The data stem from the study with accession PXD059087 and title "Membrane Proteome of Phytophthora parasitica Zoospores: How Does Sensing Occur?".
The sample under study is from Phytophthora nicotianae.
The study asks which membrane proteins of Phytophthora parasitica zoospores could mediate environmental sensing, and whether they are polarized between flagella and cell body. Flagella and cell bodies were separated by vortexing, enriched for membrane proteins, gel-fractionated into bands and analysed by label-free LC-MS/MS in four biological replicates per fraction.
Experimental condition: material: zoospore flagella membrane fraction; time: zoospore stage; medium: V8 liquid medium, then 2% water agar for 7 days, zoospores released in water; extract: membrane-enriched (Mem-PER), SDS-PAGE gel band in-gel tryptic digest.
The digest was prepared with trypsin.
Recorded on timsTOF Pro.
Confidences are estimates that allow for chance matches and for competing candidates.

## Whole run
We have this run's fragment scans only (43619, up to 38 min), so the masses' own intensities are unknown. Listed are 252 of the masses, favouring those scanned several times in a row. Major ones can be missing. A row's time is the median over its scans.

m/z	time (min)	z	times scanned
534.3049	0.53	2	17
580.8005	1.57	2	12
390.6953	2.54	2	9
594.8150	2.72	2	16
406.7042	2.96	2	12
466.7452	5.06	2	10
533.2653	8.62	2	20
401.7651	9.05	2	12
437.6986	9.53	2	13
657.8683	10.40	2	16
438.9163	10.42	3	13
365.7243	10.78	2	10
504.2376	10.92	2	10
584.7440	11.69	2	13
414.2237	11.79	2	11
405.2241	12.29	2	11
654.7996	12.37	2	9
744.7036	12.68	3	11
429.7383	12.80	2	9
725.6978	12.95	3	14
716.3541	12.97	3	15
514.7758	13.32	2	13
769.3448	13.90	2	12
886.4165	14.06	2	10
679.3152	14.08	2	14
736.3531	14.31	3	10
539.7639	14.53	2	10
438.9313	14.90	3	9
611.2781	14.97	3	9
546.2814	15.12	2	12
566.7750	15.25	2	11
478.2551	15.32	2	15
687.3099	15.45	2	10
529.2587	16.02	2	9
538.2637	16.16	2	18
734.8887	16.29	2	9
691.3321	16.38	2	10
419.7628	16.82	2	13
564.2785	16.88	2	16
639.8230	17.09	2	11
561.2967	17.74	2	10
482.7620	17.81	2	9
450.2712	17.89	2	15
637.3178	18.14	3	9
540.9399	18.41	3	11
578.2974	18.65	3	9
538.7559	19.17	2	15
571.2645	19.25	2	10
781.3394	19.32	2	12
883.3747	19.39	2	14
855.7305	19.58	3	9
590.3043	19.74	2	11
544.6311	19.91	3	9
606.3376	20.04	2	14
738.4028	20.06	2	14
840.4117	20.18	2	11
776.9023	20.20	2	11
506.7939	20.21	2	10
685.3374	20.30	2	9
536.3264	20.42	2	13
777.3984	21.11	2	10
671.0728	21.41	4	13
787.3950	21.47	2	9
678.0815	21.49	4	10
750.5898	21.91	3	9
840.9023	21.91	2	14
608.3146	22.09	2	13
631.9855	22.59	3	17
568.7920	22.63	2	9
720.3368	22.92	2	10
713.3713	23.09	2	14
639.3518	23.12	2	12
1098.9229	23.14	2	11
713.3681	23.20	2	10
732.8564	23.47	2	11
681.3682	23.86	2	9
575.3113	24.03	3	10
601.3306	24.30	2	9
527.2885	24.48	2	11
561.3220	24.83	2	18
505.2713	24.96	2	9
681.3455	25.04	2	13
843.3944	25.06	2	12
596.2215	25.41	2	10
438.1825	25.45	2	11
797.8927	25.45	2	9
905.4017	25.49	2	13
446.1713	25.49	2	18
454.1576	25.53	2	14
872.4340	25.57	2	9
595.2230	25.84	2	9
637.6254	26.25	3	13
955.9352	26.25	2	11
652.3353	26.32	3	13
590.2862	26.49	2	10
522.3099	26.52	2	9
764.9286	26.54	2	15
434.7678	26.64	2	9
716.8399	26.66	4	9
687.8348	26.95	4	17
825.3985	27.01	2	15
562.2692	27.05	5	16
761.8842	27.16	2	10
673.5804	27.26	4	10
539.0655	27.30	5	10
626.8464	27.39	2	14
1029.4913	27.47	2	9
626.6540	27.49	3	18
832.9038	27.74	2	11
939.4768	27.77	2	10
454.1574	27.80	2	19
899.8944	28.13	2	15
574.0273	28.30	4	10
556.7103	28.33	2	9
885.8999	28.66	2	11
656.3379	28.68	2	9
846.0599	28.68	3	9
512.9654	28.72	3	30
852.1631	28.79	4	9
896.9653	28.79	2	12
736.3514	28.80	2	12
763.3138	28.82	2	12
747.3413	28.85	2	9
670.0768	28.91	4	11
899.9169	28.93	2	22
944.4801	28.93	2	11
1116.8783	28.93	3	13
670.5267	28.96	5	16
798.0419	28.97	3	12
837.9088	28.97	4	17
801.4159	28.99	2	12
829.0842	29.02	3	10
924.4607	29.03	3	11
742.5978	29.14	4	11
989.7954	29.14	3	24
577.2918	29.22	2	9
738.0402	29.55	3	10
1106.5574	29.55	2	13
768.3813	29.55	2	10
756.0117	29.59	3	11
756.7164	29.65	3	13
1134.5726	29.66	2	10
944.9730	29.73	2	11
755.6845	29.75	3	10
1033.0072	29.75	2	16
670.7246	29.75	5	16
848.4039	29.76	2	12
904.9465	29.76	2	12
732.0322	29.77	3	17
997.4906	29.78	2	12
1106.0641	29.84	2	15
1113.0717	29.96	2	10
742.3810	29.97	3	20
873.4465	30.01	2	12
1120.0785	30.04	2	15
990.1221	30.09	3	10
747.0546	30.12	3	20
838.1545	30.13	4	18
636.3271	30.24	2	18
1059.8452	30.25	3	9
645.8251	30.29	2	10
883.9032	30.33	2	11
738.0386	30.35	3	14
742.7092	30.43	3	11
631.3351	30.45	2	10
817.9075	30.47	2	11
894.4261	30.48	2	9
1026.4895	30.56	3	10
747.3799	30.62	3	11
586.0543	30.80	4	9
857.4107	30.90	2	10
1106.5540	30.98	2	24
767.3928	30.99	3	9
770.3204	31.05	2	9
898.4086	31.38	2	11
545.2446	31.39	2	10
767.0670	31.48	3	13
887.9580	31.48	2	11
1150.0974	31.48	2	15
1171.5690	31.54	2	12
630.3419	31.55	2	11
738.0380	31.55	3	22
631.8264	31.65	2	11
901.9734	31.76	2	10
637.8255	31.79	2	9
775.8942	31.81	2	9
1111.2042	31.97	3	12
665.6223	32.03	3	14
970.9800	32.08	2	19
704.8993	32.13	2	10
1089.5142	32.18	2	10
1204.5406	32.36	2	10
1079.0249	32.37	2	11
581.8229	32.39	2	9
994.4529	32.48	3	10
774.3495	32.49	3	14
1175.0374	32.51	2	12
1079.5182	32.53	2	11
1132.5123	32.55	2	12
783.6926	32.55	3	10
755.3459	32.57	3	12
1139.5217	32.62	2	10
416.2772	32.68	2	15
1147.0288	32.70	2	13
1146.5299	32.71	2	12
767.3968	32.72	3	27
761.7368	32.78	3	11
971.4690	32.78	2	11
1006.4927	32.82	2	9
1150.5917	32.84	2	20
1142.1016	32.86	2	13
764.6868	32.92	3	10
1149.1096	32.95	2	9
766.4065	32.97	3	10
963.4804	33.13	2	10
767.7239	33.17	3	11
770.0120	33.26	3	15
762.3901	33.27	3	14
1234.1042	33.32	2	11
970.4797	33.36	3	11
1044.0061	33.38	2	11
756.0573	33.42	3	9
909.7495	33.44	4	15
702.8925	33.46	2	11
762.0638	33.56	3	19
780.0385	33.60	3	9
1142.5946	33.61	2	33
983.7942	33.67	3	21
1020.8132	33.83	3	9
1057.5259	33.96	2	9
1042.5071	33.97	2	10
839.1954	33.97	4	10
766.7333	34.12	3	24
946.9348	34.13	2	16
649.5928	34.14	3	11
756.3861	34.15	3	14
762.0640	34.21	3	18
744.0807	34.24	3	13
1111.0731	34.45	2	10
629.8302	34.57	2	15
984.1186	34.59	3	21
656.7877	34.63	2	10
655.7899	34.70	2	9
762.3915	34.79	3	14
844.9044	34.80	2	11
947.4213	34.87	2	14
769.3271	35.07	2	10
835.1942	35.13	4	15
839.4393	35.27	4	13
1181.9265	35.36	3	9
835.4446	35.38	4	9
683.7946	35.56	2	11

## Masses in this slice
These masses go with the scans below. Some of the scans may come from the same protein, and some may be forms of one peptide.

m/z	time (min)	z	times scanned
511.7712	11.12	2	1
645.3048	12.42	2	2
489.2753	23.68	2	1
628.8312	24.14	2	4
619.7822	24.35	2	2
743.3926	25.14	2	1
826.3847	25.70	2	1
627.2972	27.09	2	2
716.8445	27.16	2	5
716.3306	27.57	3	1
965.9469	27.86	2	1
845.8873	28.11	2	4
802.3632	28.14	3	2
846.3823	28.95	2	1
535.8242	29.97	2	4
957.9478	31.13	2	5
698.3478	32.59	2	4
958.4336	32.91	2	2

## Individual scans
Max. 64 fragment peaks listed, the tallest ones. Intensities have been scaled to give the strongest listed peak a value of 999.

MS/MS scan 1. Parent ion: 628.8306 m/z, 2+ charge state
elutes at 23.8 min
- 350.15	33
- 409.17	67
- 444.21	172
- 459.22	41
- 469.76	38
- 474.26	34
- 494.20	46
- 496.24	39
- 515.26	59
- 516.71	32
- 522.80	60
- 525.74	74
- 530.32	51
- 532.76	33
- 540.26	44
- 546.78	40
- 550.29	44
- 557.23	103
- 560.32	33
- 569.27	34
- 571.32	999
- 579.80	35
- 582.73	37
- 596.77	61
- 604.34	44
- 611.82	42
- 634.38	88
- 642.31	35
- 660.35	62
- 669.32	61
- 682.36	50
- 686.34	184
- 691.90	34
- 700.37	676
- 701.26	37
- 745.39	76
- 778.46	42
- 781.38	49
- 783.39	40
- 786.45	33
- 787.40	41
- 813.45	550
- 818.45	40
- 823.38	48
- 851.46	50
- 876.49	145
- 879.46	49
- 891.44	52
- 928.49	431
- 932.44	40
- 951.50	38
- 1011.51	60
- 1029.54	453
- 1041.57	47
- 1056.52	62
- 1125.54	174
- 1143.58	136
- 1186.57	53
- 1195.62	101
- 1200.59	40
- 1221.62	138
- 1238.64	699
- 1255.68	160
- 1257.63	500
Matches: {"LNTDIEPLADR": "high"}
Source protein: Importin subunit beta-1 (AM587_10016587, A0A0W8CVL5)
Fragment assignments: 444.21 [b4], 474.26 [y4], 515.26 [y9++], 540.26 [b5-NH3], 571.32 [y5], 669.32 [b6-NH3], 682.36 [y6-H2O], 686.34 [b6], 700.37 [y6], 783.39 [b7], 813.45 [y7], 879.46 [b8-NH3], 928.49 [y8], 1011.51 [y9-H2O], 1029.54 [y9], 1125.54 [y10-H2O], 1143.58 [y10]

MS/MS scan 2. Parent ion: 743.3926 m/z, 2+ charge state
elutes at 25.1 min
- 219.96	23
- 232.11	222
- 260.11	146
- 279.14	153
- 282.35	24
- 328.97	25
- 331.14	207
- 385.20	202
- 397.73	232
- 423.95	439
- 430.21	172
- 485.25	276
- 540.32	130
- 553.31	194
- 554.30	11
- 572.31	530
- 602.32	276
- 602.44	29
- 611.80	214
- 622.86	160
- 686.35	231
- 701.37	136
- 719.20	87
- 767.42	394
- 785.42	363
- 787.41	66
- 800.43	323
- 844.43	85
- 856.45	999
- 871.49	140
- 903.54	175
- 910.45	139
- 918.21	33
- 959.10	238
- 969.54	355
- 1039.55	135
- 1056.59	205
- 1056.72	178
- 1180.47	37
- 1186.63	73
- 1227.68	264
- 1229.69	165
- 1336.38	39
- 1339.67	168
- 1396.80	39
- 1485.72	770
Matches: {"VC[Carbamidomethyl]GISIAVNPEAQK": "high"}
Source protein: Uracil phosphoribosyltransferase (AM587_10006729, A0A0W8D6H8)
Fragment assignments: 232.11 [a2], 430.21 [b4], 554.30 [y5-H2O], 572.31 [y5], 686.35 [y6], 701.37 [b7], 785.42 [y7], 800.43 [b8], 856.45 [y8], 969.54 [y9], 1039.55 [y10-NH3], 1339.67 [b13]

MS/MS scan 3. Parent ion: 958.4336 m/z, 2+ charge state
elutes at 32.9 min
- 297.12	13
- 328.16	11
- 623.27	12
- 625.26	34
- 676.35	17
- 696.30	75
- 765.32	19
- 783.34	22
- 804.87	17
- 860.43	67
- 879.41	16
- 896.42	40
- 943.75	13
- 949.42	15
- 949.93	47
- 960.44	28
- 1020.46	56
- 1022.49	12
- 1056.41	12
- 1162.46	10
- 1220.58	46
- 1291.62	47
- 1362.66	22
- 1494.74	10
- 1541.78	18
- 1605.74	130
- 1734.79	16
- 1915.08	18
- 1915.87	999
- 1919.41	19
Matches: {"YFQ[Deamidated]NAASIC[Carbamidomethyl]PSSWVER": "medium", "YFQN[Deamidated]AASIC[Carbamidomethyl]PSSWVER": "very low"}
The site of the modification is ambiguous.
Source protein: Cytochrome c oxidase subunit 6b-1 (AM587_10004583, W2N0S8)
Fragment assignments for the leading candidate: 625.26 [b5], 676.35 [y5], 696.30 [b6], 765.32 [b7-H2O], 783.34 [b7], 860.43 [y7], 896.42 [b8], 949.93 [prec-NH3++], 1020.46 [y8], 1220.58 [y10], 1291.62 [y11], 1362.66 [y12], 1605.74 [y14], 1734.79 [y15-H2O], 1915.87 [prec]

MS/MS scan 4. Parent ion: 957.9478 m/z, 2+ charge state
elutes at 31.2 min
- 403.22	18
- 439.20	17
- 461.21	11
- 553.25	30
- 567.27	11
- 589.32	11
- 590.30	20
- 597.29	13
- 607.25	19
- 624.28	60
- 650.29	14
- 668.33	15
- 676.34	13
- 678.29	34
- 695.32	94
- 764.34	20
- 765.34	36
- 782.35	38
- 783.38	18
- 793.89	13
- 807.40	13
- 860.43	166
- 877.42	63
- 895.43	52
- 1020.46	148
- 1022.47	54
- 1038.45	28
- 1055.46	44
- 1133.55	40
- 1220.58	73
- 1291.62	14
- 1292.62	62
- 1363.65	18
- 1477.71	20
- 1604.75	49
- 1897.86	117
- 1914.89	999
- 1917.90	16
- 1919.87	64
Matches: {"YFQNAASIC[Carbamidomethyl]PSSWVER": "high"}
Source protein: Cytochrome c oxidase subunit 6b-1 (AM587_10004583, W2N0S8)
Fragment assignments: 403.22 [y3], 439.20 [b3], 553.25 [b4], 567.27 [y9++], 589.32 [y4], 607.25 [b5-NH3], 624.28 [b5], 676.34 [y5], 678.29 [b6-NH3], 695.32 [b6], 764.34 [b7-H2O], 765.34 [b7-NH3], 782.35 [b7], 860.43 [y7], 877.42 [b8-H2O], 895.43 [b8], 1020.46 [y8], 1038.45 [b9-NH3], 1055.46 [b9], 1133.55 [y9], 1220.58 [y10], 1291.62 [y11], 1604.75 [y14], 1914.89 [prec]

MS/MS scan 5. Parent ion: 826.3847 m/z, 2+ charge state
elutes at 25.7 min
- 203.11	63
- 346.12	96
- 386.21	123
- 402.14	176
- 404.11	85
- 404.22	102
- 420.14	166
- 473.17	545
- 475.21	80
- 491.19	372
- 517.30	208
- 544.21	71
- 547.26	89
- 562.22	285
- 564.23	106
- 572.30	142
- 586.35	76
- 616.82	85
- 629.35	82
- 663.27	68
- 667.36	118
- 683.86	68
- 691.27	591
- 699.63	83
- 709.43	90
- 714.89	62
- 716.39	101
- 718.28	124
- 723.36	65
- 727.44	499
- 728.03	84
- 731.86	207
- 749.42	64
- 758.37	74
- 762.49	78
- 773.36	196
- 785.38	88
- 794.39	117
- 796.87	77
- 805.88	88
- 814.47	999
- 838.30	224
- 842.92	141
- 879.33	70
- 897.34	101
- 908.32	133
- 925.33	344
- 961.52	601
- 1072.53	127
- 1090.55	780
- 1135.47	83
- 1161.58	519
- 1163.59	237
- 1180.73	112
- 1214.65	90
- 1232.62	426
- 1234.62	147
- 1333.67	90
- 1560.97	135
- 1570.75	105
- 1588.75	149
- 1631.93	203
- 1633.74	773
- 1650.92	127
Matches: {"[Acetyl]-M[Oxidation]ETAAEM[Oxidation]SPILQEK": "high"}
Source protein: Roadblock/LAMTOR2 domain-containing protein (L914_15623, W2G5D8)
Fragment assignments: 386.21 [y3-H2O], 402.14 [b3-H2O], 404.22 [y3], 420.14 [b3], 473.17 [b4-H2O], 491.19 [b4], 517.30 [y4], 544.21 [b5-H2O], 562.22 [b5], 572.30 [y10-H2O++], 616.82 [y11++], 663.27 [a6], 691.27 [b6], 709.43 [y6-H2O], 723.36 [y13-NH3++], 727.44 [y6], 731.86 [y13++], 794.39 [prec-CH4SO++], 814.47 [y7], 838.30 [b7], 897.34 [a8], 925.33 [b8], 961.52 [y8], 1072.53 [y9-H2O], 1090.55 [y9], 1135.47 [b10], 1161.58 [y10], 1232.62 [y11], 1333.67 [y12]

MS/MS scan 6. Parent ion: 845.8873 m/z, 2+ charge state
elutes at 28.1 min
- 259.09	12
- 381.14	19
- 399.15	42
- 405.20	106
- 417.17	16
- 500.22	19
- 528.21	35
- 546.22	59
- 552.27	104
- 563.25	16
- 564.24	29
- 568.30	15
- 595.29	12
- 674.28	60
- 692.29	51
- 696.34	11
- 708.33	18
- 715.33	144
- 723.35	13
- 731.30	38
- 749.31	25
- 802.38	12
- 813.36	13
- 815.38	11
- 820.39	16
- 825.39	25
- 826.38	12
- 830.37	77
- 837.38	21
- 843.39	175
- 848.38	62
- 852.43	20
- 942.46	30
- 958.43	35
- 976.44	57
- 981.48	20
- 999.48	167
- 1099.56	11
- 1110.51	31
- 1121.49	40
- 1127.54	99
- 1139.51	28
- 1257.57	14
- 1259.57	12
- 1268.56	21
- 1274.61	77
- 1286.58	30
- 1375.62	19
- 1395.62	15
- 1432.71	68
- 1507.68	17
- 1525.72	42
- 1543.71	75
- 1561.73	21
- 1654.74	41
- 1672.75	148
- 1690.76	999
Matches: {"EEGTFQGVQYFKEE": "high"}
Source protein: Cytochrome c oxidase subunit 6b-1 (AM587_10004583, W2N0S8)
Fragment assignments: 259.09 [b2], 399.15 [b4-H2O], 405.20 [y3], 417.17 [b4], 546.22 [b5-H2O], 552.27 [y4], 564.24 [b5], 674.28 [b6-H2O], 692.29 [b6], 708.33 [y12-NH3++], 715.33 [y5], 731.30 [b7-H2O], 749.31 [b7], 820.39 [a8], 825.39 [y6-H2O], 830.37 [b8-H2O], 837.38 [prec-NH3++], 843.39 [y6], 848.38 [b8], 942.46 [y7], 958.43 [b9-H2O], 976.44 [b9], 981.48 [y8-H2O], 999.48 [y8], 1110.51 [y9-NH3], 1121.49 [b10-H2O], 1127.54 [y9], 1139.51 [b10], 1268.56 [b11-H2O], 1274.61 [y10], 1286.58 [b11], 1543.71 [b13], 1561.73 [y13], 1690.76 [prec]

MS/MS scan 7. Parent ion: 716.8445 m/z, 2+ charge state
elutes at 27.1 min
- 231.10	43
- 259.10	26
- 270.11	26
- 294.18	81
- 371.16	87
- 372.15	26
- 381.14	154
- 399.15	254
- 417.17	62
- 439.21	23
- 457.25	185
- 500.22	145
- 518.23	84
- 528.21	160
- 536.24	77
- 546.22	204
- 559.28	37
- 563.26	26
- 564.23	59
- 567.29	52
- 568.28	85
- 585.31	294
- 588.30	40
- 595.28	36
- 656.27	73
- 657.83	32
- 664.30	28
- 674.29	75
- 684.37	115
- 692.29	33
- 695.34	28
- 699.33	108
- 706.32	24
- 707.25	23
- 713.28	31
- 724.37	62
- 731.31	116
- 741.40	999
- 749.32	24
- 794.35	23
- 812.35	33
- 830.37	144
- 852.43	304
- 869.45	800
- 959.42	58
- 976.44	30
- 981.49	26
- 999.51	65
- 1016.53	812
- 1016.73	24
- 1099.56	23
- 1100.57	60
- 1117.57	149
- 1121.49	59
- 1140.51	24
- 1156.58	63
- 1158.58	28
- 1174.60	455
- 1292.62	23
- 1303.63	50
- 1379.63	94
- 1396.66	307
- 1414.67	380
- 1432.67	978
Relative to scan 6, the neutral mass is about 258.09 Da lighter. Shared peaks include scan 6's b4, b5, b6, b7 and b9. Moved by the same mass: that scan's y4 to 294.18 (y2 here), y5 to 457.25 (y3 here), y6 to 585.31 (y4 here), y7 to 684.37 (y5 here), y8 to 741.40 (y6 here).
Matches: {"EEGTFQGVQYFK": "high"}
Source protein: Cytochrome c oxidase subunit 6b-1 (AM587_10004583, W2N0S8)
Fragment assignments: 231.10 [a2], 294.18 [y2], 399.15 [b4-H2O], 417.17 [b4], 457.25 [y3], 536.24 [a5], 546.22 [b5-H2O], 559.28 [y9++], 564.23 [b5], 567.29 [y4-H2O], 568.28 [y4-NH3], 585.31 [y4], 674.29 [b6-H2O], 684.37 [y5], 692.29 [b6], 724.37 [y6-NH3], 731.31 [b7-H2O], 741.40 [y6], 749.32 [b7], 830.37 [b8-H2O], 852.43 [y7-NH3], 869.45 [y7], 959.42 [b9-NH3], 976.44 [b9], 999.51 [y8-NH3], 1016.53 [y8], 1099.56 [y9-H2O], 1117.57 [y9], 1121.49 [b10-H2O], 1156.58 [y10-H2O], 1174.60 [y10], 1303.63 [y11], 1432.67 [prec]

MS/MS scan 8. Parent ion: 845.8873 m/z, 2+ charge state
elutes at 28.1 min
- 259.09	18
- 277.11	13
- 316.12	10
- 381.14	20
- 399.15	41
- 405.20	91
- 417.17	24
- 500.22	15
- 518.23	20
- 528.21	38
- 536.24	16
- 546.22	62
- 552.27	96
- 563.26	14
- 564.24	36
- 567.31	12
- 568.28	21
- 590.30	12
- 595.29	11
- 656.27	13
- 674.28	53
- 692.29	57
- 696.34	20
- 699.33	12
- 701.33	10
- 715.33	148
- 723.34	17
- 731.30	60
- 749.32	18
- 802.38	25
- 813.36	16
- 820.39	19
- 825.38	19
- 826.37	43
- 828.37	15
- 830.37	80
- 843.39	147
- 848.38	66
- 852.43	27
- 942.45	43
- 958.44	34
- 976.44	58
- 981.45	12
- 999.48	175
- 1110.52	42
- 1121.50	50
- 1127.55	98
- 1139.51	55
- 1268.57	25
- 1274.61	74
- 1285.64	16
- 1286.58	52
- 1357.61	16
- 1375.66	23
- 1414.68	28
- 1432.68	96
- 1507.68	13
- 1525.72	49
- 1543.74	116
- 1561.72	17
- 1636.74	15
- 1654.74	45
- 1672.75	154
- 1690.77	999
The same precursor as scan 6 and at about the same time. Recurring here: that scan's y4, y5, y6, y7, y8, y9, y10 and y13.
Matches: {"EEGTFQGVQYFKEE": "high"}
Source protein: Cytochrome c oxidase subunit 6b-1 (AM587_10004583, W2N0S8)
Fragment assignments: 259.09 [b2], 277.11 [y2], 316.12 [b3], 399.15 [b4-H2O], 405.20 [y3], 417.17 [b4], 536.24 [a5], 546.22 [b5-H2O], 552.27 [y4], 564.24 [b5], 674.28 [b6-H2O], 692.29 [b6], 699.33 [b12-NH3++], 715.33 [y5], 731.30 [b7-H2O], 749.32 [b7], 820.39 [a8], 825.38 [y6-H2O], 826.37 [y6-NH3], 830.37 [b8-H2O], 843.39 [y6], 848.38 [b8], 942.45 [y7], 958.44 [b9-H2O], 976.44 [b9], 999.48 [y8], 1110.52 [y9-NH3], 1121.50 [b10-H2O], 1127.55 [y9], 1139.51 [b10], 1268.57 [b11-H2O], 1274.61 [y10], 1286.58 [b11], 1375.66 [y11], 1414.68 [b12], 1432.68 [y12], 1525.72 [b13-H2O], 1543.74 [b13], 1561.72 [y13], 1690.77 [prec]

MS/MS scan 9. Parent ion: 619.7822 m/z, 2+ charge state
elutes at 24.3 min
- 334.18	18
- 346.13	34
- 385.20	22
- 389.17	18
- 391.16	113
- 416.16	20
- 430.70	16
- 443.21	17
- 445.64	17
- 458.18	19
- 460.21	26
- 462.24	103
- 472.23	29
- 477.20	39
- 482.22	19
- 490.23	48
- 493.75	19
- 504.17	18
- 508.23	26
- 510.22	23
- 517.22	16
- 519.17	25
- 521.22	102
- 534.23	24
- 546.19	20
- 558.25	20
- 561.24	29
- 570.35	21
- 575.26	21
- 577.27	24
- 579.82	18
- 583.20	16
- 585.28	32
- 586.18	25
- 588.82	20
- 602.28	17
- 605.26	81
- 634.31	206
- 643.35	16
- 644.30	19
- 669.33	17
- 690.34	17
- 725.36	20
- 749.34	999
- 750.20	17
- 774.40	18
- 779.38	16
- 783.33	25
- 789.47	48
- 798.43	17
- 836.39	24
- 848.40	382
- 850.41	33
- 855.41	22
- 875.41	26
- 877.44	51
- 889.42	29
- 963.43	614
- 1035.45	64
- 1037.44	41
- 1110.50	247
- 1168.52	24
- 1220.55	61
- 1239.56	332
Matches: {"AGFDVDIDDSGK": "high"}
Source protein: Probable threonine--tRNA ligase, cytoplasmic (L917_01615, W2LWH4)
Fragment assignments: 389.17 [y4-NH3], 391.16 [b4], 462.24 [a5], 472.23 [b5-H2O], 477.20 [internal-FDVD], 482.22 [y9++], 490.23 [b5], 521.22 [y5], 575.26 [y11-H2O++], 605.26 [b6], 634.31 [y6], 749.34 [y7], 848.40 [y8], 963.43 [y9], 1035.45 [b10], 1110.50 [y10]

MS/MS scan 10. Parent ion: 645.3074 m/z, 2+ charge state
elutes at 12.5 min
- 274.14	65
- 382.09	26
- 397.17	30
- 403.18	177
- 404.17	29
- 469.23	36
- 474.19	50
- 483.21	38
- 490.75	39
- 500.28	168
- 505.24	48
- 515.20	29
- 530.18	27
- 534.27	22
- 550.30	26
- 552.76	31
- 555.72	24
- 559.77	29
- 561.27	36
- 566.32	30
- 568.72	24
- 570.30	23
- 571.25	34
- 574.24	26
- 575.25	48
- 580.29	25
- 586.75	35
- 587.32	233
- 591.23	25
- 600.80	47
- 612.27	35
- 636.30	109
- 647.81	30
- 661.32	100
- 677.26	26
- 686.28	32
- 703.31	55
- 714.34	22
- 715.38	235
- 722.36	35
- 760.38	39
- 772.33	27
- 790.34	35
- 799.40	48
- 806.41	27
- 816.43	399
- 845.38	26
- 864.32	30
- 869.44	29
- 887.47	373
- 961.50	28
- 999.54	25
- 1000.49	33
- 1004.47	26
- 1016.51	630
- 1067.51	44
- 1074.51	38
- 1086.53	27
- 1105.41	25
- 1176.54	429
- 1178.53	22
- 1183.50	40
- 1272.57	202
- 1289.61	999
Matches: {"IC[Carbamidomethyl]EATQSPDLR": "fairly high"}
Source protein: Importin subunit beta-1 (AM587_10016587, A0A0W8CVL5)
Fragment assignments: 500.28 [y4], 575.25 [b5], 587.32 [y5], 636.30 [prec-H2O++], 686.28 [b6-NH3], 703.31 [b6], 715.38 [y6], 772.33 [b7-H2O], 790.34 [b7], 799.40 [y7-NH3], 816.43 [y7], 869.44 [y8-H2O], 887.47 [y8], 1016.51 [y9], 1176.54 [y10]

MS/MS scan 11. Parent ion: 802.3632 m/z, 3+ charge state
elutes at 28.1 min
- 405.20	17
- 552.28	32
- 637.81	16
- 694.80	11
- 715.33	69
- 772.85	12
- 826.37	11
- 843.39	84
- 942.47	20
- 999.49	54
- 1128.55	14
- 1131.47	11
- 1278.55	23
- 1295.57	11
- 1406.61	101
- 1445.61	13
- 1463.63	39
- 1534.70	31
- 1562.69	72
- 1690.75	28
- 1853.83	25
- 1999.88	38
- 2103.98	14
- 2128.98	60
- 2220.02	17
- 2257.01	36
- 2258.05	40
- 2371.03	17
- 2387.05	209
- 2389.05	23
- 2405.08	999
Against scan 6, this peptide measures about 714.31 Da heavier. The peaks in common include scan 6's y3, y4, y6, y7 and y8. Shifted by that mass: scan 6's b4 to 1131.47 (b9 here), b5 to 1278.55 (b10 here), b6 to 1406.61 (b11 here), b7 to 1463.63 (b12 here), b8 to 1562.69 (b13 here).
Matches: {"WDEQREEGTFQGVQYFKEE": "high"}
Source protein: Cytochrome c oxidase subunit 6b-1 (AM587_10004583, W2N0S8)
Fragment assignments: 405.20 [y3], 552.28 [y4], 637.81 [y10++], 694.80 [b11-H2O++], 715.33 [b5], 772.85 [b13-H2O++], 826.37 [y6-NH3], 843.39 [y6], 942.47 [y7], 999.49 [y8], 1131.47 [b9], 1278.55 [b10], 1406.61 [b11], 1445.61 [b12-H2O], 1463.63 [b12], 1534.70 [a13], 1562.69 [b13], 1690.75 [b14], 1853.83 [b15], 2103.98 [y17], 2128.98 [b17], 2258.05 [b18], 2405.08 [prec]

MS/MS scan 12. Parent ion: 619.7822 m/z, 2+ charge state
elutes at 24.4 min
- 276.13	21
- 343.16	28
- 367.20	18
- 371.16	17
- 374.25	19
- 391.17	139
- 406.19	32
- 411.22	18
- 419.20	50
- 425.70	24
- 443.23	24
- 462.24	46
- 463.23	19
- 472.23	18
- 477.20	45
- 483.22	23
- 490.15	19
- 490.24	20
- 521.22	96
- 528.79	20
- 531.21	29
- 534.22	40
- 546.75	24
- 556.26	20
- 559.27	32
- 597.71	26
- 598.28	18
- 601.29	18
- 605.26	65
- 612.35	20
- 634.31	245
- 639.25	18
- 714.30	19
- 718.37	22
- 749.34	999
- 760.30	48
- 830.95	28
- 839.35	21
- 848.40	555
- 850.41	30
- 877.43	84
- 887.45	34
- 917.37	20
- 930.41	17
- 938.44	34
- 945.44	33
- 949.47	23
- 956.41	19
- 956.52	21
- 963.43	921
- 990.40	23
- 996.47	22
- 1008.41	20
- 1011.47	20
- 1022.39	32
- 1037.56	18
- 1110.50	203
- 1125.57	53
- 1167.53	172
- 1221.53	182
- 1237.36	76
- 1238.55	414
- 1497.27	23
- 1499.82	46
The same precursor as scan 9 and at about the same time. Recurring here: that scan's b5, b6, y5, y6, y7, y8, y9 and y10.
Matches: {"AGFDVDIDDSGK": "high"}
Source protein: Probable threonine--tRNA ligase, cytoplasmic (L917_01615, W2LWH4)
Fragment assignments: 276.13 [b3], 391.17 [b4], 406.19 [y4], 419.20 [internal-GFDV], 462.24 [a5], 477.20 [internal-FDVD], 490.24 [b5], 521.22 [y5], 546.75 [y10-H2O++], 605.26 [b6], 634.31 [y6], 749.34 [y7], 848.40 [y8], 963.43 [y9], 1110.50 [y10], 1167.53 [y11]

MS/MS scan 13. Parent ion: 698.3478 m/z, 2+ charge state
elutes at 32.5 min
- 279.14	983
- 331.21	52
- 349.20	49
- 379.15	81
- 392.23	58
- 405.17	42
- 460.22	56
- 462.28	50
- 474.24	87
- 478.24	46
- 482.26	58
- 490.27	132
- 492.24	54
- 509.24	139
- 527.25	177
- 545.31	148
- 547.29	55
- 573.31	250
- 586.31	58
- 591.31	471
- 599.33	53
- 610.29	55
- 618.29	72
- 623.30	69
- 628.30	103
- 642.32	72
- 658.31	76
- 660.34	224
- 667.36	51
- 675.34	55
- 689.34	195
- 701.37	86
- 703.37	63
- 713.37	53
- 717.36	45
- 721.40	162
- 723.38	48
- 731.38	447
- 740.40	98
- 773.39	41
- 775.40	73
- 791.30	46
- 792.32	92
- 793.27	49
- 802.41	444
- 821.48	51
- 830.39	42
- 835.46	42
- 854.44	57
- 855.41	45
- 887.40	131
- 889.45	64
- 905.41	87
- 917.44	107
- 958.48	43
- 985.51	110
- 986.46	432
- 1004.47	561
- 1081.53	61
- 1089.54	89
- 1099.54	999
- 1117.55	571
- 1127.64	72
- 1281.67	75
Matches: no confident match

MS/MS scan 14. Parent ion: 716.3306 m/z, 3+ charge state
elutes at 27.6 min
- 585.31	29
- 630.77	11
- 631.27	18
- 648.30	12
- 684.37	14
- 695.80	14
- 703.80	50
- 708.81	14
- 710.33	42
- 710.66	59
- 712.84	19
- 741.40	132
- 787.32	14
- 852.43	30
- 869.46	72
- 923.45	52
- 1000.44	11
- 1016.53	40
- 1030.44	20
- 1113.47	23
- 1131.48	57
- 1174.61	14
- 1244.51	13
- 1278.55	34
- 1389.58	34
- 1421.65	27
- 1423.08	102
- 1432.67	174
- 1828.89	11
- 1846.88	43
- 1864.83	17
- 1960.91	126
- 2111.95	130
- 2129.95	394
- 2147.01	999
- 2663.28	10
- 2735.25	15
Against scan 11, the neutral mass is about 258.10 Da lighter. Recurring here: scan 11's b9 and b10. Shifted by that mass: that scan's y7 to 684.37 (y5 here), y8 to 741.40 (y6 here).
Matches: {"WDEQREEGTFQGVQYFK": "high"}
Source protein: Cytochrome c oxidase subunit 6b-1 (AM587_10004583, W2N0S8)
Fragment assignments: 585.31 [y4], 630.77 [b10-H2O++], 631.27 [b10-NH3++], 684.37 [y5], 703.80 [b11++], 710.33 [prec-H2O+++], 710.66 [prec-NH3+++], 741.40 [y6], 852.43 [y7-NH3], 869.46 [y7], 923.45 [y15++], 1016.53 [y8], 1030.44 [b8], 1113.47 [b9-H2O], 1131.48 [b9], 1174.61 [y10], 1278.55 [b10], 1389.58 [b11-NH3], 1432.67 [y12], 1828.89 [y15-NH3], 1960.91 [y16], 2147.01 [prec]

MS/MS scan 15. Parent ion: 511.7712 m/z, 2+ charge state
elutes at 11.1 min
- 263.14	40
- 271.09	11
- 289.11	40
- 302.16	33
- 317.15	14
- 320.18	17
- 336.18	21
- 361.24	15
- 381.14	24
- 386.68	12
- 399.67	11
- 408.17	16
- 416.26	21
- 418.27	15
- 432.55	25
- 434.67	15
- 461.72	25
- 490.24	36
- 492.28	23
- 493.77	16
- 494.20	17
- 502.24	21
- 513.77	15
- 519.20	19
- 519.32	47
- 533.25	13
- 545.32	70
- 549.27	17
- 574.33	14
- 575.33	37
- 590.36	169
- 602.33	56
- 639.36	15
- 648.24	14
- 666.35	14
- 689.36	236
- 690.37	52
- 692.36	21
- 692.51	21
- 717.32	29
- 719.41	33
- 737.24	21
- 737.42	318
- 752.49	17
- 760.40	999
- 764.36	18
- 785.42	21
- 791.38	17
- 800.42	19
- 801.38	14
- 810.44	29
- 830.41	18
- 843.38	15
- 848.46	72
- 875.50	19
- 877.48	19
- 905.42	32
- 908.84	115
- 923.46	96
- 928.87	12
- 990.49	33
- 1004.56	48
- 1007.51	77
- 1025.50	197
Matches: {"VYASGEALGR": "high"}
Source protein: Uracil phosphoribosyltransferase (AM587_10006729, A0A0W8D6H8)
Fragment assignments: 263.14 [b2], 336.18 [y7-H2O++], 416.26 [y4], 602.33 [y6], 689.36 [y7], 760.40 [y8], 830.41 [b9-H2O], 923.46 [y9]

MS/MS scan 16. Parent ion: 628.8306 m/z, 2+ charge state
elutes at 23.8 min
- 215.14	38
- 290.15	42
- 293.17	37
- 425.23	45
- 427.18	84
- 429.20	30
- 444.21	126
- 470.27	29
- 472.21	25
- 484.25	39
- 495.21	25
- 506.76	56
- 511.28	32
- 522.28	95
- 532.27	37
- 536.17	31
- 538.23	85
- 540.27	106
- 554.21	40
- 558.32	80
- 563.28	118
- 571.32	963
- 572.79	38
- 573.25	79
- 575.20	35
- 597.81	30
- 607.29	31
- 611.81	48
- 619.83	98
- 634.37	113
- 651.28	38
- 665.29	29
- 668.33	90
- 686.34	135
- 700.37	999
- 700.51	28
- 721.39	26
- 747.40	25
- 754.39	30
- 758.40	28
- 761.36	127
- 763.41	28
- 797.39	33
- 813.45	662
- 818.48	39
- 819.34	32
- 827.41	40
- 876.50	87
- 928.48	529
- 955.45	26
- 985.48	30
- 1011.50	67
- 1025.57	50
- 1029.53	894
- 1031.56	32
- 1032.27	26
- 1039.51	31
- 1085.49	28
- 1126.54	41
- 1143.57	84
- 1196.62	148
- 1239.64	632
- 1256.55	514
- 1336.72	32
The same precursor as scan 1 and at about the same time. Recurring here: scan 1's b4, b6, y5, y6, y7, y8, y9 and y10.
Matches: {"LNTDIEPLADR": "high"}
Source protein: Importin subunit beta-1 (AM587_10016587, A0A0W8CVL5)
Fragment assignments: 427.18 [b4-NH3], 444.21 [b4], 540.27 [b5-NH3], 563.28 [y10-H2O++], 571.32 [y5], 619.83 [prec-H2O++], 668.33 [b6-H2O], 686.34 [b6], 700.37 [y6], 813.45 [y7], 928.48 [y8], 1029.53 [y9], 1126.54 [y10-NH3], 1143.57 [y10]

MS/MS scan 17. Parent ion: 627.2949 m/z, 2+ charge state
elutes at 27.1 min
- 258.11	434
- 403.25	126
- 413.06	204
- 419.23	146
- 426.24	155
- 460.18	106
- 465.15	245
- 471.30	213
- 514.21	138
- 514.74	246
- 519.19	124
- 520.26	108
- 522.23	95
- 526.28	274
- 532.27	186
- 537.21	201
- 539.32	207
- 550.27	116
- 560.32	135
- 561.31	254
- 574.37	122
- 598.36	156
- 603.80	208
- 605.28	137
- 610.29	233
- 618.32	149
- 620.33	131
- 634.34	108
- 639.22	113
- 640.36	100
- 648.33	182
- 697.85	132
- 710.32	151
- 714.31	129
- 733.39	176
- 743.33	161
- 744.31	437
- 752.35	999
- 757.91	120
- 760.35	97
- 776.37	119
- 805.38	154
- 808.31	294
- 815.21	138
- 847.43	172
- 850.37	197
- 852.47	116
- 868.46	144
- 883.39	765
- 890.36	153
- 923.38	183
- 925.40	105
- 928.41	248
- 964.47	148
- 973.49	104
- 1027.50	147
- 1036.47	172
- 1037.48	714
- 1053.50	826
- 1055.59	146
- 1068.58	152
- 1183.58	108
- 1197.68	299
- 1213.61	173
Matches: {"AEGLMFEDDVK": "high"}
Source protein: Uracil phosphoribosyltransferase (AM587_10006729, A0A0W8D6H8)
Fragment assignments: 258.11 [b3], 605.28 [y5], 752.35 [y6], 760.35 [b7-H2O], 883.39 [y7], 1036.47 [y9-NH3], 1053.50 [y9]

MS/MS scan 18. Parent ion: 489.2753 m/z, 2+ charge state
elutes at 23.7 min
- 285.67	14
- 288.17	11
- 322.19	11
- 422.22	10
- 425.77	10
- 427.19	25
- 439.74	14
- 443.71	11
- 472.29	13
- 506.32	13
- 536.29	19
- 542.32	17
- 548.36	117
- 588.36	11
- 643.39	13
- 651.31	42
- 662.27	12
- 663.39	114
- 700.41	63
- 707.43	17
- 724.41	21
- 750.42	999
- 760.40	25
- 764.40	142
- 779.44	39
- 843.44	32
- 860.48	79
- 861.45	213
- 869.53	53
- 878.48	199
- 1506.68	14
Matches: {"VQSDILFR": "high"}
Source protein: Histidine protein methyltransferase 1 (AM587_10003855, A0A0W8CN27)
Fragment assignments: 322.19 [y2], 439.74 [y7++], 548.36 [y4], 663.39 [y5], 750.42 [y6], 860.48 [y7-H2O], 861.45 [y7-NH3], 878.48 [y7]

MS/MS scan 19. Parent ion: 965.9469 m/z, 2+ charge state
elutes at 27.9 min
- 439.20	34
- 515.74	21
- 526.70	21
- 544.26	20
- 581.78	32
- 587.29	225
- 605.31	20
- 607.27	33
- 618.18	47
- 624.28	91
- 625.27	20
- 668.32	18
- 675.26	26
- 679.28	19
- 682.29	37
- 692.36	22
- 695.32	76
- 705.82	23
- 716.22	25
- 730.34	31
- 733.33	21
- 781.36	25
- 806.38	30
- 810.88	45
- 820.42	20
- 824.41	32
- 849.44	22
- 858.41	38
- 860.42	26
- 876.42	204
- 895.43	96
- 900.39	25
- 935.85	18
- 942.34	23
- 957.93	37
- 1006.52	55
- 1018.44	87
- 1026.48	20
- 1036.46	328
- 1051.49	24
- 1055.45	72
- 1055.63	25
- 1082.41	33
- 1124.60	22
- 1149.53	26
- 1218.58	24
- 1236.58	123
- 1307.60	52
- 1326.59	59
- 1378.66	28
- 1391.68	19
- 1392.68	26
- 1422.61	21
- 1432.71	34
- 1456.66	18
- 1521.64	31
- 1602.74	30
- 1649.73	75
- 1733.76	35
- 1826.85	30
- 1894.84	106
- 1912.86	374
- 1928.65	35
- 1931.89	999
Relative to scan 4, this peptide measures about 16.00 Da heavier. The peaks in common include that scan's b3, b5, b6, b8 and b9. Moved by the same mass: that scan's y4 to 605.31, y7 to 876.42, y8 to 1036.46, y9 to 1149.53, y10 to 1236.58.
Matches: {"YFQNAASIC[Carbamidomethyl]PSSW[Oxidation]VER": "medium"}
Source protein: Cytochrome c oxidase subunit 6b-1 (AM587_10004583, W2N0S8), if the peptide is right
Fragment assignments: 439.20 [b3], 587.29 [y4-H2O], 605.31 [y4], 624.28 [b5], 695.32 [b6], 810.88 [y14++], 858.41 [y7-H2O], 876.42 [y7], 895.43 [b8], 1018.44 [y8-H2O], 1036.46 [y8], 1055.45 [b9], 1149.53 [y9], 1218.58 [y10-H2O], 1236.58 [y10], 1307.60 [y11], 1326.59 [b12], 1378.66 [y12], 1602.74 [y14-H2O]

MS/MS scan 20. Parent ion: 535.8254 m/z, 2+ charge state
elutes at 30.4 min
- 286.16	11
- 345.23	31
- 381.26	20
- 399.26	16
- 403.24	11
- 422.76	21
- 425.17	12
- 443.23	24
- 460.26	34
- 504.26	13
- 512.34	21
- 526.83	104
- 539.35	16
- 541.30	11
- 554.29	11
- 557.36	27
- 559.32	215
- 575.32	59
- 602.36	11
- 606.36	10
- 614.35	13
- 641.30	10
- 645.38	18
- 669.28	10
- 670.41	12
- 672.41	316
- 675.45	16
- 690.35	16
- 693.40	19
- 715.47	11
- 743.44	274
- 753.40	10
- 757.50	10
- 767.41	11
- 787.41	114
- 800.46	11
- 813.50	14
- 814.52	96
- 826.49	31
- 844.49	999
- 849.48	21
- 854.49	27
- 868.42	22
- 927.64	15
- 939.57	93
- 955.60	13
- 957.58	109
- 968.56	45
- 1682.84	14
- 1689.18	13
Matches: {"ILTAIVDGIR": "fairly high"}
Source protein: Importin subunit beta-1 (AM587_10016587, A0A0W8CVL5)
Fragment assignments: 345.23 [y3], 381.26 [b4-H2O], 399.26 [b4], 422.76 [y8++], 443.23 [y4-NH3], 460.26 [y4], 512.34 [b5], 526.83 [prec-H2O++], 559.32 [y5], 672.41 [y6], 743.44 [y7], 826.49 [y8-H2O], 844.49 [y8], 939.57 [y9-H2O], 957.58 [y9]

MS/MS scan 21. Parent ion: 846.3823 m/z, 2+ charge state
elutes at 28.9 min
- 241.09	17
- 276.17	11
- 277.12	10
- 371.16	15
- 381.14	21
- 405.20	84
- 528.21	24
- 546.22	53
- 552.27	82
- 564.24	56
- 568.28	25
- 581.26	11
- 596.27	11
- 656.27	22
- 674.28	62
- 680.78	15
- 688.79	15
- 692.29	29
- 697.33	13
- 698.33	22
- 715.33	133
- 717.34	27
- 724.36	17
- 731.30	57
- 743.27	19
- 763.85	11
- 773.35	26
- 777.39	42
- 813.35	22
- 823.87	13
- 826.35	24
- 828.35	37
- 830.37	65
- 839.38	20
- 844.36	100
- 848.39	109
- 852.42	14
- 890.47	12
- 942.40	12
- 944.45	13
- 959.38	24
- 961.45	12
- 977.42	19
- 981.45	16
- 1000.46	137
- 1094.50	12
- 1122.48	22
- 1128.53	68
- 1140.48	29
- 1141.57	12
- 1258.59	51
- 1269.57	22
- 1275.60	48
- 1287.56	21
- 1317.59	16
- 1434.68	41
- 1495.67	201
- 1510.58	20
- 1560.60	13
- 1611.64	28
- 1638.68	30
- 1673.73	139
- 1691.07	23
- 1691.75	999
Compared with scan 6, this peptide measures about 0.99 Da heavier. Recurring here: scan 6's b5, b6, b8, y3, y4 and y5. Shifted by that mass: scan 6's b9 to 977.42, b10 to 1140.48, b11 to 1287.56, y8 to 1000.46, y9 to 1128.53.
Matches: {"EEGTFQGVQ[Deamidated]YFKEE": "high"}
Source protein: Cytochrome c oxidase subunit 6b-1 (AM587_10004583, W2N0S8)
Fragment assignments: 405.20 [y3], 546.22 [b5-H2O], 552.27 [y4], 564.24 [b5], 568.28 [internal-Q[Deamidated]YFK], 674.28 [b6-H2O], 692.29 [b6], 697.33 [y5-H2O], 715.33 [y5], 717.34 [y12++], 731.30 [b7-H2O], 763.85 [b13-H2O++], 773.35 [y13-NH3++], 826.35 [y6-H2O], 830.37 [b8-H2O], 844.36 [y6], 848.39 [b8], 977.42 [b9], 1000.46 [y8], 1122.48 [b10-H2O], 1128.53 [y9], 1140.48 [b10], 1269.57 [b11-H2O], 1275.60 [y10], 1287.56 [b11], 1691.75 [prec]

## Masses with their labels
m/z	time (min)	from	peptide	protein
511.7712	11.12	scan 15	VYASGEALGR	Uracil phosphoribosyltransferase (A0A0W8D6H8)
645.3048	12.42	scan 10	IC[Carbamidomethyl]EATQSPDLR	Importin subunit beta-1 (A0A0W8CVL5)
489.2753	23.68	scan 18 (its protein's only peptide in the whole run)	VQSDILFR	Histidine protein methyltransferase 1 (A0A0W8CN27) (rests on one peptide)
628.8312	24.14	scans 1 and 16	LNTDIEPLADR	Importin subunit beta-1 (A0A0W8CVL5)
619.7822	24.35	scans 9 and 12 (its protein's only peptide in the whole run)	AGFDVDIDDSGK	Probable threonine--tRNA ligase, cytoplasmic (W2LWH4) (rests on one peptide)
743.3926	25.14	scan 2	VC[Carbamidomethyl]GISIAVNPEAQK	Uracil phosphoribosyltransferase (A0A0W8D6H8)
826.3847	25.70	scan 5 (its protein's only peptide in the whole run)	[Acetyl]-M[Oxidation]ETAAEM[Oxidation]SPILQEK	Roadblock/LAMTOR2 domain-containing protein (W2G5D8) (rests on one peptide)
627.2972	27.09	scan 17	AEGLMFEDDVK	Uracil phosphoribosyltransferase (A0A0W8D6H8)
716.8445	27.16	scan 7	EEGTFQGVQYFK	Cytochrome c oxidase subunit 6b-1 (W2N0S8)
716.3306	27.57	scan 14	WDEQREEGTFQGVQYFK	Cytochrome c oxidase subunit 6b-1 (W2N0S8)
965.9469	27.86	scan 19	YFQNAASIC[Carbamidomethyl]PSSW[Oxidation]VER (uncertain)	Cytochrome c oxidase subunit 6b-1 (W2N0S8), if the peptide is right
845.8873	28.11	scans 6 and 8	EEGTFQGVQYFKEE	Cytochrome c oxidase subunit 6b-1 (W2N0S8)
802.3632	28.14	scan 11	WDEQREEGTFQGVQYFKEE	Cytochrome c oxidase subunit 6b-1 (W2N0S8)
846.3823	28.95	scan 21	EEGTFQGVQ[Deamidated]YFKEE	Cytochrome c oxidase subunit 6b-1 (W2N0S8)
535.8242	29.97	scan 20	ILTAIVDGIR	Importin subunit beta-1 (A0A0W8CVL5)
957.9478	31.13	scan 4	YFQNAASIC[Carbamidomethyl]PSSWVER	Cytochrome c oxidase subunit 6b-1 (W2N0S8)
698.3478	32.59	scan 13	unlabelled	-
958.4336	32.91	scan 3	YFQ[Deamidated]NAASIC[Carbamidomethyl]PSSWVER (site uncertain)	Cytochrome c oxidase subunit 6b-1 (W2N0S8)

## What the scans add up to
- Scans 1, 10, 16 and 20: 3 peptides of Importin subunit beta-1 (AM587_10016587, A0A0W8CVL5). These scans cover residues 173-182, 221-231 and 583-593 of its 858 residues.
- Scans 2, 15 and 17: 3 peptides of Uracil phosphoribosyltransferase (AM587_10006729, A0A0W8D6H8). These scans cover residues 35-44 and 120-144 of its 321 residues.
- Scans 3, 4, 6, 7, 8, 11, 14 and 21: 5 peptides of Cytochrome c oxidase subunit 6b-1 (AM587_10004583, W2N0S8). These scans cover residues 50-84 of its 84 residues. Scan 19 may belong here too.